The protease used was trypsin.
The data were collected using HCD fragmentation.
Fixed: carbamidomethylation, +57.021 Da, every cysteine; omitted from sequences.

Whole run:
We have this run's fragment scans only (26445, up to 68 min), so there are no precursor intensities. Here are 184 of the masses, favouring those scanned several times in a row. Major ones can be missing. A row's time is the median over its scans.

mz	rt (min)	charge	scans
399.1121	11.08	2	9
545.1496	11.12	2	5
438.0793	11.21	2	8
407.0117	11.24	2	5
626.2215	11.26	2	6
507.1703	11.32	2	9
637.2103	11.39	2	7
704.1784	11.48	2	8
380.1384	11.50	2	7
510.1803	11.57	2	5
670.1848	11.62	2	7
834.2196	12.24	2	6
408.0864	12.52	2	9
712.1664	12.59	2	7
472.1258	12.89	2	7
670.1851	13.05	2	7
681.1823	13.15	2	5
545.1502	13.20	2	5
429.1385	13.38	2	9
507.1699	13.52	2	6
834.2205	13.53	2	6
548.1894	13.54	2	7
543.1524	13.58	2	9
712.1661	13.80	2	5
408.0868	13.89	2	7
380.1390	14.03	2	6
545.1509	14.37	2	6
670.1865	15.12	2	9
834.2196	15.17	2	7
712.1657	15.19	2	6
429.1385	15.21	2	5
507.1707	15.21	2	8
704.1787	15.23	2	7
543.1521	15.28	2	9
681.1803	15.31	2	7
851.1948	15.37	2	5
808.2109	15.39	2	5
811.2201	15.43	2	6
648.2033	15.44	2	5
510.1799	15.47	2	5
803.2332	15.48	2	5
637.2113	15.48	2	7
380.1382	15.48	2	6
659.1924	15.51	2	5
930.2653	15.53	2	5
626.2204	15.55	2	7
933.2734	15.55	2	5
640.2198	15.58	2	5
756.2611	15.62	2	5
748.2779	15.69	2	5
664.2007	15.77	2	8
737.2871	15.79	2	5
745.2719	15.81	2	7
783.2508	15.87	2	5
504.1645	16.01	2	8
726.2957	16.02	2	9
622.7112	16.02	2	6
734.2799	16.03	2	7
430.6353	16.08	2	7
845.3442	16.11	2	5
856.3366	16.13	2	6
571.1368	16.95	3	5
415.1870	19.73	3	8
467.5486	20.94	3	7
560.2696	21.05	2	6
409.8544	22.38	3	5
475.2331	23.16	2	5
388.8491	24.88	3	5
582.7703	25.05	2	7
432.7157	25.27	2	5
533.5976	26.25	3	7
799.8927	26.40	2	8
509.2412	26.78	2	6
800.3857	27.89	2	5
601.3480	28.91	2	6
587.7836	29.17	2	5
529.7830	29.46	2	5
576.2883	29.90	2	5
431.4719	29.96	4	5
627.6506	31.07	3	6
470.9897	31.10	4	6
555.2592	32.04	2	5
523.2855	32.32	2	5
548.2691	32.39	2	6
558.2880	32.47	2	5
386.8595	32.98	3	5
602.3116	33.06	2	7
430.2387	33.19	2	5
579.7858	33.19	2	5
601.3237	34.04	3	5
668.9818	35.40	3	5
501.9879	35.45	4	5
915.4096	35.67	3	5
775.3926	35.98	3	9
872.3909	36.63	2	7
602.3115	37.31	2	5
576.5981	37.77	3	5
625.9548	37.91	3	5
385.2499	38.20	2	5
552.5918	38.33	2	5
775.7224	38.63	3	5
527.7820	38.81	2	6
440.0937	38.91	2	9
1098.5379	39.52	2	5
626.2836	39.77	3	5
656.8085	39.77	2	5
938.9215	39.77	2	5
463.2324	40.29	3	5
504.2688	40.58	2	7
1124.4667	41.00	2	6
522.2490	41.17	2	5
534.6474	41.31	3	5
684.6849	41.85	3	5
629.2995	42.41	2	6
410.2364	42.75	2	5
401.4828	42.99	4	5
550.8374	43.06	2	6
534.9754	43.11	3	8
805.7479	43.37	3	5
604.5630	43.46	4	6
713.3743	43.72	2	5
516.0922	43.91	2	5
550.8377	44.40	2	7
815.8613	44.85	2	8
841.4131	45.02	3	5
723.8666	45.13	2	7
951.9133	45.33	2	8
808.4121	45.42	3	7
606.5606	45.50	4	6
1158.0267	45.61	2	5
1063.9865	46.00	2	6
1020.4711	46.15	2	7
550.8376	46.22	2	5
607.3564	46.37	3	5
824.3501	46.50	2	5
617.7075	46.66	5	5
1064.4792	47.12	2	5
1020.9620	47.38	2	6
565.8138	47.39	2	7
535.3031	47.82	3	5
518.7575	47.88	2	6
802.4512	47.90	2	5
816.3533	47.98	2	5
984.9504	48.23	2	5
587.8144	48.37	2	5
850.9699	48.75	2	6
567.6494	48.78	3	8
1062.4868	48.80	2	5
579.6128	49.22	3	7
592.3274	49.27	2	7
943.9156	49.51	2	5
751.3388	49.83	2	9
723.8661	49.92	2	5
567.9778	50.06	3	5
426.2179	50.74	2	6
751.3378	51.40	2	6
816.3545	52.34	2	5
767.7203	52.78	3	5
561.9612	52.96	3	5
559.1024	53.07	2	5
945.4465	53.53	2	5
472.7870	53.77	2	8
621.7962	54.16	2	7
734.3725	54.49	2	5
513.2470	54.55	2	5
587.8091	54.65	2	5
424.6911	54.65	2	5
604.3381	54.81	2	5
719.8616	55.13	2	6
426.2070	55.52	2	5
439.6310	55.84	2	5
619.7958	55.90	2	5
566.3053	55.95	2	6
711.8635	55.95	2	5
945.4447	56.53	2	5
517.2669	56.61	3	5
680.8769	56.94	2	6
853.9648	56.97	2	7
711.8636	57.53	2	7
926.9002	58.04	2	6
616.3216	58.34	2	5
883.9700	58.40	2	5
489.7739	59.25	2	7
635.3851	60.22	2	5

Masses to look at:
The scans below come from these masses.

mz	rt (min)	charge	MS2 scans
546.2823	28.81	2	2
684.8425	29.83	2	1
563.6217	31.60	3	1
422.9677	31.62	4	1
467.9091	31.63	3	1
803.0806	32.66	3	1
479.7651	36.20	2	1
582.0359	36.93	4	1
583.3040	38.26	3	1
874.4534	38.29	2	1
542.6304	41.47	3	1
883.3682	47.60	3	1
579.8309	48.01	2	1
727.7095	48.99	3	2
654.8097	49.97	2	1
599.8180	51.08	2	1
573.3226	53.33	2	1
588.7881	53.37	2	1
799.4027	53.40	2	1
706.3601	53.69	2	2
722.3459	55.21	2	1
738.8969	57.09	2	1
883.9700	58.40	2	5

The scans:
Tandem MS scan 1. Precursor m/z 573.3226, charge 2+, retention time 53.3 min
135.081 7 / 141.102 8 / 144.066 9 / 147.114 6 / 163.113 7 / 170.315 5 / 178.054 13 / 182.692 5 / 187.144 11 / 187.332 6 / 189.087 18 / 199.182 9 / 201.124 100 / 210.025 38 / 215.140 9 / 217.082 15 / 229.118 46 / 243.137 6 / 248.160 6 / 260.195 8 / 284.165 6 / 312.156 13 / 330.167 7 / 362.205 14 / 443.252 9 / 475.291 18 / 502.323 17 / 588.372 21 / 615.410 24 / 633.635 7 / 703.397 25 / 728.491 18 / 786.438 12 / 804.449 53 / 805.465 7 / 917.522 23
Putative IDs:
  DIITN(+0.98)LLNTK | firm
Peak identities:
147.11 y1
187.14 internal IT-CO
189.09 internal TN(+0.98)-CO
201.12 a2
215.14 internal IT
217.08 internal TN(+0.98)
229.12 b2
248.16 y2
312.16 internal ITN(+0.98)-H2O
330.17 internal ITN(+0.98)
362.21 y3
443.25 b4
475.29 y4
588.37 y5
703.40 y6
786.44 y7-H2O
804.45 y7
917.52 y8

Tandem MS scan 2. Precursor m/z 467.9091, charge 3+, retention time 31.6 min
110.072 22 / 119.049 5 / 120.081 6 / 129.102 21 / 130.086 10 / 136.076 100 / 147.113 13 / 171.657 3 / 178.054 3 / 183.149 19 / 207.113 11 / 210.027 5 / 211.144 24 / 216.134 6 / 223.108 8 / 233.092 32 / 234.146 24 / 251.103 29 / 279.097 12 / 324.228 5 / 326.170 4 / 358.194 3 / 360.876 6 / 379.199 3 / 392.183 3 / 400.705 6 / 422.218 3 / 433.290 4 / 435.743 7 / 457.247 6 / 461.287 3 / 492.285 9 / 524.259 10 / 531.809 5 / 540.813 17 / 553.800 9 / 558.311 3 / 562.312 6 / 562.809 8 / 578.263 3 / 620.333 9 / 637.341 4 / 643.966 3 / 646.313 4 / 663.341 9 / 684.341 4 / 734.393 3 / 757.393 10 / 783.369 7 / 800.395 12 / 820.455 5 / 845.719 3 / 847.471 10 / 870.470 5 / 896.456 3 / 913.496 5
Putative IDs:
  YDPLLHGNTR(+0.98)SK | good
Peak identities:
110.07 immonium H
129.10 y1-H2O
130.09 y1-NH3
136.08 immonium Y
147.11 y1
183.15 internal PL-CO
211.14 internal PL
216.13 y2-H2O
234.15 y2
251.10 a2
279.10 b2
324.23 internal PLL
326.17 internal DPL
400.71 y7^2
422.22 internal LHGN
457.25 y8^2
461.29 internal PLLH
492.29 y4
553.80 y10-NH3^2
562.31 y10^2
562.81 y10^2 iso1
646.31 y6-NH3
663.34 y6
783.37 y7-NH3
800.40 y7
896.46 y8-NH3
913.50 y8

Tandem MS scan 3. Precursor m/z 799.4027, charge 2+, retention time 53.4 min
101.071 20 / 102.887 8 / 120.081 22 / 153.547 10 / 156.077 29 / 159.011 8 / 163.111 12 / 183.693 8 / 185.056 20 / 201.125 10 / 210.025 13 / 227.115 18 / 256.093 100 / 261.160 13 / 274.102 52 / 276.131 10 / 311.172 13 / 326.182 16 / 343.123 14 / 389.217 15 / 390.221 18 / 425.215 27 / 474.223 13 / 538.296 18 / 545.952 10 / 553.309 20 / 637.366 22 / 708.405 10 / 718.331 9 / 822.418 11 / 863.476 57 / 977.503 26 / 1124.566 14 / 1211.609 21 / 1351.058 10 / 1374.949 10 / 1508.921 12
Putative IDs:
  DSALSFNPNVNIVAH | firm
Peak identities:
120.08 immonium F
156.08 y1
185.06 b2-H2O
201.13 internal LS
227.12 y2
256.09 b3-H2O
274.10 b3
311.17 internal PNV
326.18 y3
425.22 internal NPNV
474.22 b5
538.30 internal PNVNI
553.31 y5
637.37 internal PNVNIV
863.48 y8
977.50 y9
1124.57 y10
1211.61 y11

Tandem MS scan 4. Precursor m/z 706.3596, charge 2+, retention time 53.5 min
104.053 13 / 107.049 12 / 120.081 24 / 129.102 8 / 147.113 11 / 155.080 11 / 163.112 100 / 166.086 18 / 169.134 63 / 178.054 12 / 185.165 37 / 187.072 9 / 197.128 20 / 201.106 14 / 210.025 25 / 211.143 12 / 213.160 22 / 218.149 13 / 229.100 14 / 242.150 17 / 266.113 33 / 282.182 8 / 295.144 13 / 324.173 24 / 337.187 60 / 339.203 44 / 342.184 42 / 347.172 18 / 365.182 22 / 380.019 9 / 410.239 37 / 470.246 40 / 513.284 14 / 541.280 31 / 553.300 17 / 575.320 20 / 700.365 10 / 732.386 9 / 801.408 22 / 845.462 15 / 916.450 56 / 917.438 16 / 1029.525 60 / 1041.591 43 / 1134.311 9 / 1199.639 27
Putative IDs:
  EGPVLDTFTSFAK | firm
Peak identities:
120.08 immonium F
129.10 y1-H2O
147.11 y1
187.07 b2
218.15 y2
266.11 b3-H2O
365.18 b4-H2O
553.30 y5
700.37 y6
801.41 y7
916.45 y8
1029.53 y9

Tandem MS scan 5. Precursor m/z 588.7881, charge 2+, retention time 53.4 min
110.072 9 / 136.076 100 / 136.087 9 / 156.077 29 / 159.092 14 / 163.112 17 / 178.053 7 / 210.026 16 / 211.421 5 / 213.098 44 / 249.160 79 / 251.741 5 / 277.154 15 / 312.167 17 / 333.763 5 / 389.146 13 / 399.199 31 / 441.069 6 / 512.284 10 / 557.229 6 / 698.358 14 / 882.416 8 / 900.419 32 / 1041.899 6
Putative IDs:
  LYSDWLSVGH | firm
Peak identities:
110.07 immonium H
136.08 immonium Y
156.08 y1
159.09 immonium W
213.10 y2
249.16 a2
277.15 b2
312.17 y3
389.15 internal SDW
399.20 y4
512.28 y5
698.36 y6
882.42 y8-H2O
900.42 y8

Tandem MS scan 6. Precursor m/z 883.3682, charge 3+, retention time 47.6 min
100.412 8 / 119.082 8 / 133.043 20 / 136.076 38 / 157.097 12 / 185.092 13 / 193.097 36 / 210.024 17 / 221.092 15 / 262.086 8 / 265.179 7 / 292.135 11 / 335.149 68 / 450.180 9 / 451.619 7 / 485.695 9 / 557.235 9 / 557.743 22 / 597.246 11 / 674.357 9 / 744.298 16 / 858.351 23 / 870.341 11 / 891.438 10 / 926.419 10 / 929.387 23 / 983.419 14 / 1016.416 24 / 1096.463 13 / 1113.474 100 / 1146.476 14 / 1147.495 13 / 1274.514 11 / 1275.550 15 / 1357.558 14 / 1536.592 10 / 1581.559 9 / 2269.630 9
Putative IDs:
  GYDDQGPHIYQTCPSANFFDCR | firm
Peak identities:
133.04 immonium C(cam)
136.08 immonium Y
157.10 internal PS-CO
185.09 internal PS
193.10 a2
221.09 b2
262.09 internal TC
335.15 y2
450.18 y3
557.24 y9^2
597.25 y4
858.35 y6
870.34 b8
929.39 y7
983.42 b9
1016.42 y8
1096.46 y9-NH3
1113.47 y9
1146.48 b10
1357.56 b12-H2O

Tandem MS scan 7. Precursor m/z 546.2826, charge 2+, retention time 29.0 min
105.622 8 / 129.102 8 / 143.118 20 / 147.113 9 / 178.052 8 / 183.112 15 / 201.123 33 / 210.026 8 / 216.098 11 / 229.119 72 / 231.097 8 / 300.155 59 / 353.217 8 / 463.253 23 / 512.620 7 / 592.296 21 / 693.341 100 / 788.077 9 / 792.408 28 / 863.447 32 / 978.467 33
Putative IDs:
  LDAVTETNTK | firm
Peak identities:
129.10 y1-H2O
147.11 y1
201.12 a2
216.10 internal TN
229.12 b2
231.10 internal TE
300.16 b3
463.25 y4
592.30 y5
693.34 y6
792.41 y7
863.45 y8
978.47 y9

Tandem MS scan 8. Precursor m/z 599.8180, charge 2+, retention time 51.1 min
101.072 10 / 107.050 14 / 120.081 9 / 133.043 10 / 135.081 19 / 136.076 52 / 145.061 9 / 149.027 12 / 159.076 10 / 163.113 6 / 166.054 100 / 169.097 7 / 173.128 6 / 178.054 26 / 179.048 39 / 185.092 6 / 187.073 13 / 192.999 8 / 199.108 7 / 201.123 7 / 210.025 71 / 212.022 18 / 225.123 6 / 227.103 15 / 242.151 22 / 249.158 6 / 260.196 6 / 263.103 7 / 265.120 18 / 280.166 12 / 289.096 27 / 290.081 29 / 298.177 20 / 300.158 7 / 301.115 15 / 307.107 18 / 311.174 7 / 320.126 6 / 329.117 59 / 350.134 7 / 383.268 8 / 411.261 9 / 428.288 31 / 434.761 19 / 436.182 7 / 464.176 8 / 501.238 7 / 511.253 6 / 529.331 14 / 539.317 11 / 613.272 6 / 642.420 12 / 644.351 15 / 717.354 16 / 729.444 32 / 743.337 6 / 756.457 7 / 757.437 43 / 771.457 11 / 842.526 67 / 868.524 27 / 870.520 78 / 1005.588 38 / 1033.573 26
Putative IDs:
  RPFGVSILYM(+15.99) | fair
Peak identities:
120.08 immonium F
136.08 immonium Y
166.05 y1
265.12 y2-CH4SO
329.12 y2
644.35 b6
729.44 a7
757.44 b7
842.53 a8
870.52 b8

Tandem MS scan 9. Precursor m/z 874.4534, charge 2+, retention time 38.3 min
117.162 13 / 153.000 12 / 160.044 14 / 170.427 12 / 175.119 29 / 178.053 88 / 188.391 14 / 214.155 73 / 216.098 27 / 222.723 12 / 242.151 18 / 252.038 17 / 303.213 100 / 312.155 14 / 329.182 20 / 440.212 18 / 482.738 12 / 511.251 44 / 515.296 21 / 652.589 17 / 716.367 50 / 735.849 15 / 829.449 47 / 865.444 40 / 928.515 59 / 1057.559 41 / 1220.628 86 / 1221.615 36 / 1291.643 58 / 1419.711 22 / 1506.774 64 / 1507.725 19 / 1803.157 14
Putative IDs:
  QISQAYEVLSNPDKR | firm
Peak identities:
175.12 y1
214.16 a2
216.10 internal SQ
242.15 b2
303.21 y2
312.16 b3-NH3
329.18 b3
440.21 b4-NH3
511.25 b5-NH3
515.30 y4
716.37 y6
829.45 y7
865.44 prec-H2O^2
928.52 y8
1057.56 y9
1220.63 y10
1291.64 y11
1419.71 y12
1506.77 y13

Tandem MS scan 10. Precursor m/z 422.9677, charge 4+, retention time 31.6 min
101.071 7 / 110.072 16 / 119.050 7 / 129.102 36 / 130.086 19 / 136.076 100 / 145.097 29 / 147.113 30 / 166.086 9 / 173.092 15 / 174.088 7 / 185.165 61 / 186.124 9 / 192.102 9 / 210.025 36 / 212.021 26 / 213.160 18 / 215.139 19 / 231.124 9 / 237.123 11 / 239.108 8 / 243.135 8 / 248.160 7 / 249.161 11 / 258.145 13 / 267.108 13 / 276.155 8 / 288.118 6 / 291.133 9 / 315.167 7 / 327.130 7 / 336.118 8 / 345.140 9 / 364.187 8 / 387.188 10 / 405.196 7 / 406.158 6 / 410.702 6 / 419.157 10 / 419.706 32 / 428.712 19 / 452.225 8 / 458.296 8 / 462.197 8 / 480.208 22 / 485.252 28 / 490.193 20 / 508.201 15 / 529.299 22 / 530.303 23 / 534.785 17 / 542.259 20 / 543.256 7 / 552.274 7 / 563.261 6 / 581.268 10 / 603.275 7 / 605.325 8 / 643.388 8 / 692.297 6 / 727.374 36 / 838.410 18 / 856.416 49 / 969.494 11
Putative IDs:
  TADGYIVIEGKHEEK | firm
Peak identities:
110.07 immonium H
129.10 y1-H2O
130.09 y1-NH3
136.08 immonium Y
145.10 a2
147.11 y1
173.09 b2
185.17 internal IV-CO
186.12 internal GK
213.16 internal IV
215.14 internal IE-CO
243.14 internal IE
258.15 y2-H2O
267.11 internal HE
276.16 y2
288.12 b3
315.17 internal EGK
327.13 b4-H2O
336.12 internal DGY
345.14 b4
364.19 y6^2
387.19 y3-H2O
405.20 y3
419.71 y7-H2O^2
428.71 y7^2
452.23 internal EGKH
480.21 a5
485.25 y8^2
490.19 b5-H2O
508.20 b5
534.79 y9^2
542.26 y4
603.28 b6-H2O
727.37 y6
838.41 y7-H2O
856.42 y7
969.49 y8

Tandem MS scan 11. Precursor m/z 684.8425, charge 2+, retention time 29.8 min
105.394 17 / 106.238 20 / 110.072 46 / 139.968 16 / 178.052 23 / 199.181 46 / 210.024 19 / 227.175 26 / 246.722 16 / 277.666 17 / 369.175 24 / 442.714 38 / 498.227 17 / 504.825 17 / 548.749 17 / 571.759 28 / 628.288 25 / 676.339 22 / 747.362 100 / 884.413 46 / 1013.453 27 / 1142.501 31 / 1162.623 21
Putative IDs:
  LLEEHGAEEVSR | good
Peak identities:
110.07 immonium H
199.18 a2
227.18 b2
442.71 y8^2
498.23 y9-H2O^2
571.76 y10^2
628.29 y11^2
676.34 prec-NH3^2
747.36 y7
884.41 y8
1013.45 y9
1142.50 y10

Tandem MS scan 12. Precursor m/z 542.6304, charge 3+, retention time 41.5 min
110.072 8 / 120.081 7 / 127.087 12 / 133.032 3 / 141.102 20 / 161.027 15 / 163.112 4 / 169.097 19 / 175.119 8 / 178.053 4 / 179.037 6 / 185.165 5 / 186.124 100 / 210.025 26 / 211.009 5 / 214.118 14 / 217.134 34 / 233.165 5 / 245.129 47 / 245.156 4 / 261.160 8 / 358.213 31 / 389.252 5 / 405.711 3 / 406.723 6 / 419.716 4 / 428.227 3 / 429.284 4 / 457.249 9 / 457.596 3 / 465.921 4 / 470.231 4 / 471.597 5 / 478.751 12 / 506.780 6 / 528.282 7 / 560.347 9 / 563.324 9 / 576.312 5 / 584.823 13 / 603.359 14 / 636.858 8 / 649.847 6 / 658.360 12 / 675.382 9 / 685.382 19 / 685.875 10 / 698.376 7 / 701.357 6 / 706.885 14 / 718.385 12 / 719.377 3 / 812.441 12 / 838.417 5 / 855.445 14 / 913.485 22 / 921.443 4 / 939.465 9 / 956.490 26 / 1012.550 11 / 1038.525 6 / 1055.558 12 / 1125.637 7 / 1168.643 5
Putative IDs:
  NVPFLVTHDGR(+0.98)TIR | good
Peak identities:
110.07 immonium H
120.08 immonium F
175.12 y1
186.12 a2
214.12 b2
217.13 internal PF-CO
233.17 internal FL-CO
245.13 internal PF
261.16 internal FL
358.21 internal PFL
389.25 y3
419.72 y7-NH3^2
428.23 y7^2
470.23 y8-NH3^2
471.60 y12^3
478.75 y8^2
528.28 y9^2
576.31 y10-NH3^2
584.82 y10^2
603.36 y5
649.85 y11-NH3^2
658.36 y11^2
698.38 y12-NH3^2
701.36 y6-NH3
706.89 y12^2
718.39 y6
838.42 y7-NH3
855.45 y7
939.47 y8-NH3
956.49 y8
1038.53 y9-NH3
1055.56 y9
1168.64 y10

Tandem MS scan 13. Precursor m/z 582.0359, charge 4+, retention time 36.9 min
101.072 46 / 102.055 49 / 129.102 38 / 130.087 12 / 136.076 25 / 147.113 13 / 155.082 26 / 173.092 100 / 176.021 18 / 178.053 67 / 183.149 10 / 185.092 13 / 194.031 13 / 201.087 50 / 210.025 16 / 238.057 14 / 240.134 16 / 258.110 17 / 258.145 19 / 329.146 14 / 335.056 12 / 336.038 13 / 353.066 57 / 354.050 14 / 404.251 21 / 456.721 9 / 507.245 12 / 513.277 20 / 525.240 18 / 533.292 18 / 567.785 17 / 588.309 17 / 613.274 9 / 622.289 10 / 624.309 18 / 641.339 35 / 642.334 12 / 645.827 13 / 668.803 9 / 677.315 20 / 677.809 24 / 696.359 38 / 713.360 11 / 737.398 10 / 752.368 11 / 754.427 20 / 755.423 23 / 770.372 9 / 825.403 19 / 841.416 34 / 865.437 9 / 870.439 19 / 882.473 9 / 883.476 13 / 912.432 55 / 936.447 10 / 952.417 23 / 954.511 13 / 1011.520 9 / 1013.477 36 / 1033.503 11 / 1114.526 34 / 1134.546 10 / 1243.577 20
Putative IDs:
  AEQIRDQIQETTSEYEKEK | firm
Peak identities:
101.07 immonium Q
102.06 immonium E
129.10 y1-H2O
130.09 y1-NH3
136.08 immonium Y
147.11 y1
173.09 a2
201.09 b2
258.11 internal EQ
258.15 y2-H2O
329.15 b3
404.25 y3
456.72 y7^2
507.25 y8^2
513.28 internal QIRD
533.29 y4
622.29 y10^2
677.32 y11-H2O^2
677.81 y11-NH3^2
696.36 y5
713.36 b6
825.40 y6
841.42 b7
912.43 y7
954.51 b8
1013.48 y8
1114.53 y9
1243.58 y10

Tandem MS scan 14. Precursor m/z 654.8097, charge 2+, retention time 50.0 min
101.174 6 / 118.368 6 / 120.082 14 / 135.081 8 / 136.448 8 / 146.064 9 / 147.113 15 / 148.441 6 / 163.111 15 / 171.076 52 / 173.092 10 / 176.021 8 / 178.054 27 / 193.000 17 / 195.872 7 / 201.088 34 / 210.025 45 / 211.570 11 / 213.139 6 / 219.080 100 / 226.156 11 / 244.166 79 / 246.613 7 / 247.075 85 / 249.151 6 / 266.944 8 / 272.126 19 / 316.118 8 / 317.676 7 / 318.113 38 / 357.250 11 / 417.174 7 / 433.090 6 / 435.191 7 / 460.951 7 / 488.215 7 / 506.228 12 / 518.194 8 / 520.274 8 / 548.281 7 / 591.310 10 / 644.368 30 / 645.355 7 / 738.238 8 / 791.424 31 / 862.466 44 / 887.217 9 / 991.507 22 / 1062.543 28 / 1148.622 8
Putative IDs:
  DMAEAFGTEIPK | firm
Peak identities:
120.08 immonium F
147.11 y1
173.09 internal AE-CO
201.09 internal AE
219.08 a2
226.16 y2-H2O
244.17 y2
247.08 b2
272.13 internal AEA
318.11 b3
357.25 y3
435.19 internal FGTE
518.19 b5
644.37 y6
791.42 y7
862.47 y8
991.51 y9
1062.54 y10

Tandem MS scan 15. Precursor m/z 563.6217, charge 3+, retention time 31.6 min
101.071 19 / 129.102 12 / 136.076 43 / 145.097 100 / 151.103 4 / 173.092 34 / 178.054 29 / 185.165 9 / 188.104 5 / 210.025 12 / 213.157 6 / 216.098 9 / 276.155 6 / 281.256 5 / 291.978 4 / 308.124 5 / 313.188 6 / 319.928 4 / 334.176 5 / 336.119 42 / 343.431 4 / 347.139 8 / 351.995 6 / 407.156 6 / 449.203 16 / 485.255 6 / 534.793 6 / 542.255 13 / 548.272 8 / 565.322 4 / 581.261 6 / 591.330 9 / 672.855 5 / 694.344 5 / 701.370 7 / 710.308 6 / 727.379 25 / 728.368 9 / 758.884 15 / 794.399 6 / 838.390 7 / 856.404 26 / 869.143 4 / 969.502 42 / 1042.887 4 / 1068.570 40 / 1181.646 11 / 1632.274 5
Same neutral mass as scan 10, at another charge and at about the same time. Shared peaks include scan 10's b2, y2, y4, y6, y7, y8, y8^2 and y9^2.
Putative IDs:
  TADGYIVIEGKHEEK | firm
Peak identities:
129.10 y1-H2O
136.08 immonium Y
145.10 a2
173.09 b2
276.16 y2
334.18 internal GYI
336.12 internal DGY
407.16 internal ADGY
449.20 internal DGYI
485.26 y8^2
534.79 y9^2
542.26 y4
591.33 y10^2
672.86 y11^2
701.37 y12^2
727.38 y6
758.88 y13^2
794.40 y14^2
838.39 y7-H2O
856.40 y7
969.50 y8
1068.57 y9
1181.65 y10

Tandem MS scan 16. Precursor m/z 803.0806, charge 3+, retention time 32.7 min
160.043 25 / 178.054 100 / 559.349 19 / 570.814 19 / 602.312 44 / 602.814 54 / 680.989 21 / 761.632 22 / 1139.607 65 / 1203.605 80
Putative IDs: not identified

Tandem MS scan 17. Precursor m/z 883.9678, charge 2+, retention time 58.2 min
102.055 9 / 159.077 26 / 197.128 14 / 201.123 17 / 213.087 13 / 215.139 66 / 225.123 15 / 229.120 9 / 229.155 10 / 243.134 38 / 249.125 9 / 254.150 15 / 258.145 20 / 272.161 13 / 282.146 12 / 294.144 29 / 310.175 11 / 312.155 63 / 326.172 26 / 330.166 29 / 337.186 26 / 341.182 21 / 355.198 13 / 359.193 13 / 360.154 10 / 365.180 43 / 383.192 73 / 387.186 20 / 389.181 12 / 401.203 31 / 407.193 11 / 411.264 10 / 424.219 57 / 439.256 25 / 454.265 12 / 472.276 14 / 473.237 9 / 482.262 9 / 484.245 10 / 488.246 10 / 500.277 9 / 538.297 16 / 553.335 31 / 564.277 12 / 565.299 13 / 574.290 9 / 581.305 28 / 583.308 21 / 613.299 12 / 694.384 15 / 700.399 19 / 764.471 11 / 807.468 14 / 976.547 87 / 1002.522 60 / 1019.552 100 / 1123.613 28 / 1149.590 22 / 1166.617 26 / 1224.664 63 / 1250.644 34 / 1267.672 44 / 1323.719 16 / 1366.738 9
Putative IDs:
  ELSAVTFPDIIR(+0.98)NYK | good
Peak identities:
102.06 a1
159.08 internal SA
201.12 internal LS
213.09 internal PD
215.14 a2
225.12 b2-H2O
229.12 internal DI
243.13 b2
249.13 internal TF
254.15 internal LSA-H2O
258.15 internal SAV
272.16 internal LSA
310.18 y2
312.16 b3-H2O
326.17 internal PDI
330.17 b3
359.19 internal SAVT
360.15 internal FPD
383.19 b4-H2O
401.20 b4
407.19 y3-NH3
424.22 y3
439.26 internal PDII
472.28 a5
473.24 internal FPDI
482.26 b5-H2O
500.28 b5
564.28 y4-NH3
581.31 y4
583.31 b6-H2O
694.38 y5
807.47 y6
1002.52 y8-NH3
1019.55 y8
1149.59 y9-NH3
1166.62 y9
1250.64 y10-NH3
1267.67 y10
1366.74 y11

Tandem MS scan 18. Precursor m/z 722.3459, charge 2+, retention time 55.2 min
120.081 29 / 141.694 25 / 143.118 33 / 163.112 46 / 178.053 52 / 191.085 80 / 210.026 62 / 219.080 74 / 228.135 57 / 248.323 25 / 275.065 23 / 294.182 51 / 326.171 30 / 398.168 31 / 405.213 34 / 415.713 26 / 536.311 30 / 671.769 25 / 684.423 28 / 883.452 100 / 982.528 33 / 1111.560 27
Putative IDs:
  M(+15.99)ANEVAEFLEFK | firm
Peak identities:
120.08 immonium F
191.09 a2
219.08 b2
294.18 y2
398.17 b4-CH4SO
405.21 y3-H2O
536.31 y4
883.45 y7
982.53 y8
1111.56 y9

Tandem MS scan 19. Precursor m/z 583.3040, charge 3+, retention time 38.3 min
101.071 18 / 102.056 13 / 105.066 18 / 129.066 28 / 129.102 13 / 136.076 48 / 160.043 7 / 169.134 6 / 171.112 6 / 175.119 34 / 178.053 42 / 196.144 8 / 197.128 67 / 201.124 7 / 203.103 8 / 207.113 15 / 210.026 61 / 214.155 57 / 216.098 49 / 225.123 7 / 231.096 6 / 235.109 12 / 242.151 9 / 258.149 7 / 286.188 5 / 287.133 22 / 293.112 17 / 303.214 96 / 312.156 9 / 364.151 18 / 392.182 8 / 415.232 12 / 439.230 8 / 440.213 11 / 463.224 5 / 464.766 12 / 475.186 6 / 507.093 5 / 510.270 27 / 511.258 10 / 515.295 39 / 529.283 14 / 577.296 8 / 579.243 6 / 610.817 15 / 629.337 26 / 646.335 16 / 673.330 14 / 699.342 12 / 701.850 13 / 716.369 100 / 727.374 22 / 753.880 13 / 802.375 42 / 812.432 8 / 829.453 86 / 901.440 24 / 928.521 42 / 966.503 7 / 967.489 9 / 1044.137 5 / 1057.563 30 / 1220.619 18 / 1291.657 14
The same neutral mass as scan 9, at another charge and at about the same time. The peaks in common include that scan's y2, y4, y6, y7, y8, y9, y10 and y11.
Putative IDs:
  QISQAYEVLSNPDKR | firm
Peak identities:
101.07 a1
102.06 immonium E
136.08 immonium Y
175.12 y1
201.12 internal IS
207.11 internal AY-CO
214.16 a2
216.10 internal SQ
225.12 b2-NH3
235.11 internal AY
242.15 b2
258.15 y4^2
286.19 y2-NH3
287.13 internal SQA
293.11 internal YE
303.21 y2
312.16 b3-NH3
364.15 internal AYE
392.18 internal YEV
415.23 y7^2
439.23 b4-H2O
440.21 b4-NH3
464.77 y8^2
510.27 b5-H2O
515.30 y4
529.28 y9^2
577.30 prec-H2O^3
610.82 y10^2
629.34 y5
646.34 y11^2
673.33 b6-H2O
699.34 y6-NH3
701.85 y12-NH3^2
716.37 y6
753.88 y13^2
802.38 b7-H2O
812.43 y7-NH3
829.45 y7
901.44 b8-H2O
928.52 y8
1057.56 y9
1220.62 y10
1291.66 y11

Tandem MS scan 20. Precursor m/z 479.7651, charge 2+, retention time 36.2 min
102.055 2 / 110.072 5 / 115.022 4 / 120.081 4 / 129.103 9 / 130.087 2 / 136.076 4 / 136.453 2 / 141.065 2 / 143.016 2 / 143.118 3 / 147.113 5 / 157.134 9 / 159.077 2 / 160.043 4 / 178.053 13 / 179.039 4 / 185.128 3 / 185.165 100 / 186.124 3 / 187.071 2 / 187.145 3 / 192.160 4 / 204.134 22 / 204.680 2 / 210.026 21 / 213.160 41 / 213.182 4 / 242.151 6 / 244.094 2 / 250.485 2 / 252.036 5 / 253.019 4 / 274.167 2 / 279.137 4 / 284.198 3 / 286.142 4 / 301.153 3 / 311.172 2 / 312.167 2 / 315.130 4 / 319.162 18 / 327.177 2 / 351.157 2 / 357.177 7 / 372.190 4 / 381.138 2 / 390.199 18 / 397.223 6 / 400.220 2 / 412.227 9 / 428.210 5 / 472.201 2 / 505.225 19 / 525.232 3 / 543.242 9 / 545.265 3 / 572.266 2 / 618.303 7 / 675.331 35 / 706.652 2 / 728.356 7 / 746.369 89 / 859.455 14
Putative IDs:
  VLAGLDADGK | tentative
  VLAGIDADGK | tentative
The sequence fits with Ile and with Leu.
Peak identities (top candidate):
129.10 y1-H2O
130.09 y1-NH3
147.11 y1
157.13 internal LA-CO
159.08 internal DA-CO
185.13 internal LA
185.17 a2
186.12 y2-H2O
187.07 internal DA
204.13 y2
213.16 b2
242.15 internal LAG
244.09 internal ADG
284.20 b3
286.14 internal GLD
301.15 y3-H2O
319.16 y3
357.18 internal AGLD
372.19 y4-H2O
390.20 y4
505.23 y5
675.33 y7
728.36 y8-H2O
746.37 y8
859.46 y9

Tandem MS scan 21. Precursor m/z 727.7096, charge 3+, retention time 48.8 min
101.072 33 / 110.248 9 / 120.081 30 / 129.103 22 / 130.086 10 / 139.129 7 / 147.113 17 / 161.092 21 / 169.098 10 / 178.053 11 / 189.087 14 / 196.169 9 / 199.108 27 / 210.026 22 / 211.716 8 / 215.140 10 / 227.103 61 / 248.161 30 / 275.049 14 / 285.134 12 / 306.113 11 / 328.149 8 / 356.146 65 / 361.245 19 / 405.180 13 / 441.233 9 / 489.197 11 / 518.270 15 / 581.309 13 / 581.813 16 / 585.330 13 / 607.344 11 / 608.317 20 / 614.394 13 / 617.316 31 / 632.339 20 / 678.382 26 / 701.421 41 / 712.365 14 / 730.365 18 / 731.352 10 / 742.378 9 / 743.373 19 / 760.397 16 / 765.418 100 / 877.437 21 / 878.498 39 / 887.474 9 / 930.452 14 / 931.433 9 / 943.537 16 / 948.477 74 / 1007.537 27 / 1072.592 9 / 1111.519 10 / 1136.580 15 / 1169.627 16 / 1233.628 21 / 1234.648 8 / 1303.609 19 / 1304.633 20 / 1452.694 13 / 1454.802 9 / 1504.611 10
Putative IDs:
  TSQGDKIFAPEEISAM(+15.99)VLTK | firm
Peak identities:
101.07 immonium Q
120.08 immonium F
129.10 y1-H2O
130.09 y1-NH3
147.11 y1
161.09 a2
169.10 internal AP
189.09 b2
199.11 internal PE-CO
215.14 internal LT
227.10 internal PE
248.16 y2
306.11 internal SAM(+15.99)
356.15 internal PEE
361.25 y3
405.18 internal SAM(+15.99)V
489.20 b5
607.34 y5
608.32 y11-H2O^2
617.32 y11^2
678.38 y6
701.42 y7-CH4SO
712.37 b7-H2O
730.37 b7
743.37 b14-H2O^2
765.42 y7
877.44 b8
878.50 y8
930.45 b9-H2O
931.43 b9-NH3
943.54 y9-CH4SO
948.48 b9
1007.54 y9
1136.58 y10
1233.63 y11
1303.61 b12

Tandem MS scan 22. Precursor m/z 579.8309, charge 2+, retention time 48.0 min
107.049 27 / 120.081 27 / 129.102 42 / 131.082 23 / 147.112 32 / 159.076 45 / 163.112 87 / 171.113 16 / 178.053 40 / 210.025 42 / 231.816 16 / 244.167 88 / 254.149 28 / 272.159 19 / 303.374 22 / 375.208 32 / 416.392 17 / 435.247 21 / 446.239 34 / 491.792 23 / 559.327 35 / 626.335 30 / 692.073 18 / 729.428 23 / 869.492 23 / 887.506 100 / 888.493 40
Putative IDs:
  ASLGTGILAMPK | firm
Peak identities:
129.10 y1-H2O
131.08 a2
147.11 y1
159.08 b2
171.11 internal LG
244.17 y2
254.15 b3-H2O
272.16 b3
375.21 y3
435.25 y9-H2O^2
446.24 y4
491.79 y10-H2O^2
559.33 y5
729.43 y7
869.49 y9-H2O
887.51 y9

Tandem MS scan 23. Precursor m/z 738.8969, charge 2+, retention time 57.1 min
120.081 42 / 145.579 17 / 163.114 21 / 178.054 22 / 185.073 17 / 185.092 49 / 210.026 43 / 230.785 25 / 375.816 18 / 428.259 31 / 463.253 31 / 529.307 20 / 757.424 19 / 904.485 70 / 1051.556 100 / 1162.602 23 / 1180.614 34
Putative IDs:
  SPLQFFEVTPVGR | firm
Peak identities:
120.08 immonium F
185.09 b2
428.26 y4
529.31 y5
757.42 y7
904.49 y8
1051.56 y9

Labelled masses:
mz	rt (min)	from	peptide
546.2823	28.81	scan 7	LDAVTETNTK
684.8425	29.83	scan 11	LLEEHGAEEVSR
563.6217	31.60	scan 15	TADGYIVIEGKHEEK
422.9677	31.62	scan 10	TADGYIVIEGKHEEK
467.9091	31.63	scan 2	YDPLLHGNTR(+0.98)SK
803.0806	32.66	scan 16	unknown
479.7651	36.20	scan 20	VLAGLDADGK (I or L uncertain)
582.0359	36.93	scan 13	AEQIRDQIQETTSEYEKEK
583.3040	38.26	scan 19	QISQAYEVLSNPDKR
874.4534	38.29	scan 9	QISQAYEVLSNPDKR
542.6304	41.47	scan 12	NVPFLVTHDGR(+0.98)TIR
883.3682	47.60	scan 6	GYDDQGPHIYQTCPSANFFDCR
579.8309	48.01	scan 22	ASLGTGILAMPK
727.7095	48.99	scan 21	TSQGDKIFAPEEISAM(+15.99)VLTK
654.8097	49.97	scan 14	DMAEAFGTEIPK
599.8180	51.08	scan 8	RPFGVSILYM(+15.99) (uncertain)
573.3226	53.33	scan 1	DIITN(+0.98)LLNTK
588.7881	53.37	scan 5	LYSDWLSVGH
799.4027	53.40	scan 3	DSALSFNPNVNIVAH
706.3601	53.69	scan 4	EGPVLDTFTSFAK
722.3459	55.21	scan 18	M(+15.99)ANEVAEFLEFK
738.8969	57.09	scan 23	SPLQFFEVTPVGR
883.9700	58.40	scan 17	ELSAVTFPDIIR(+0.98)NYK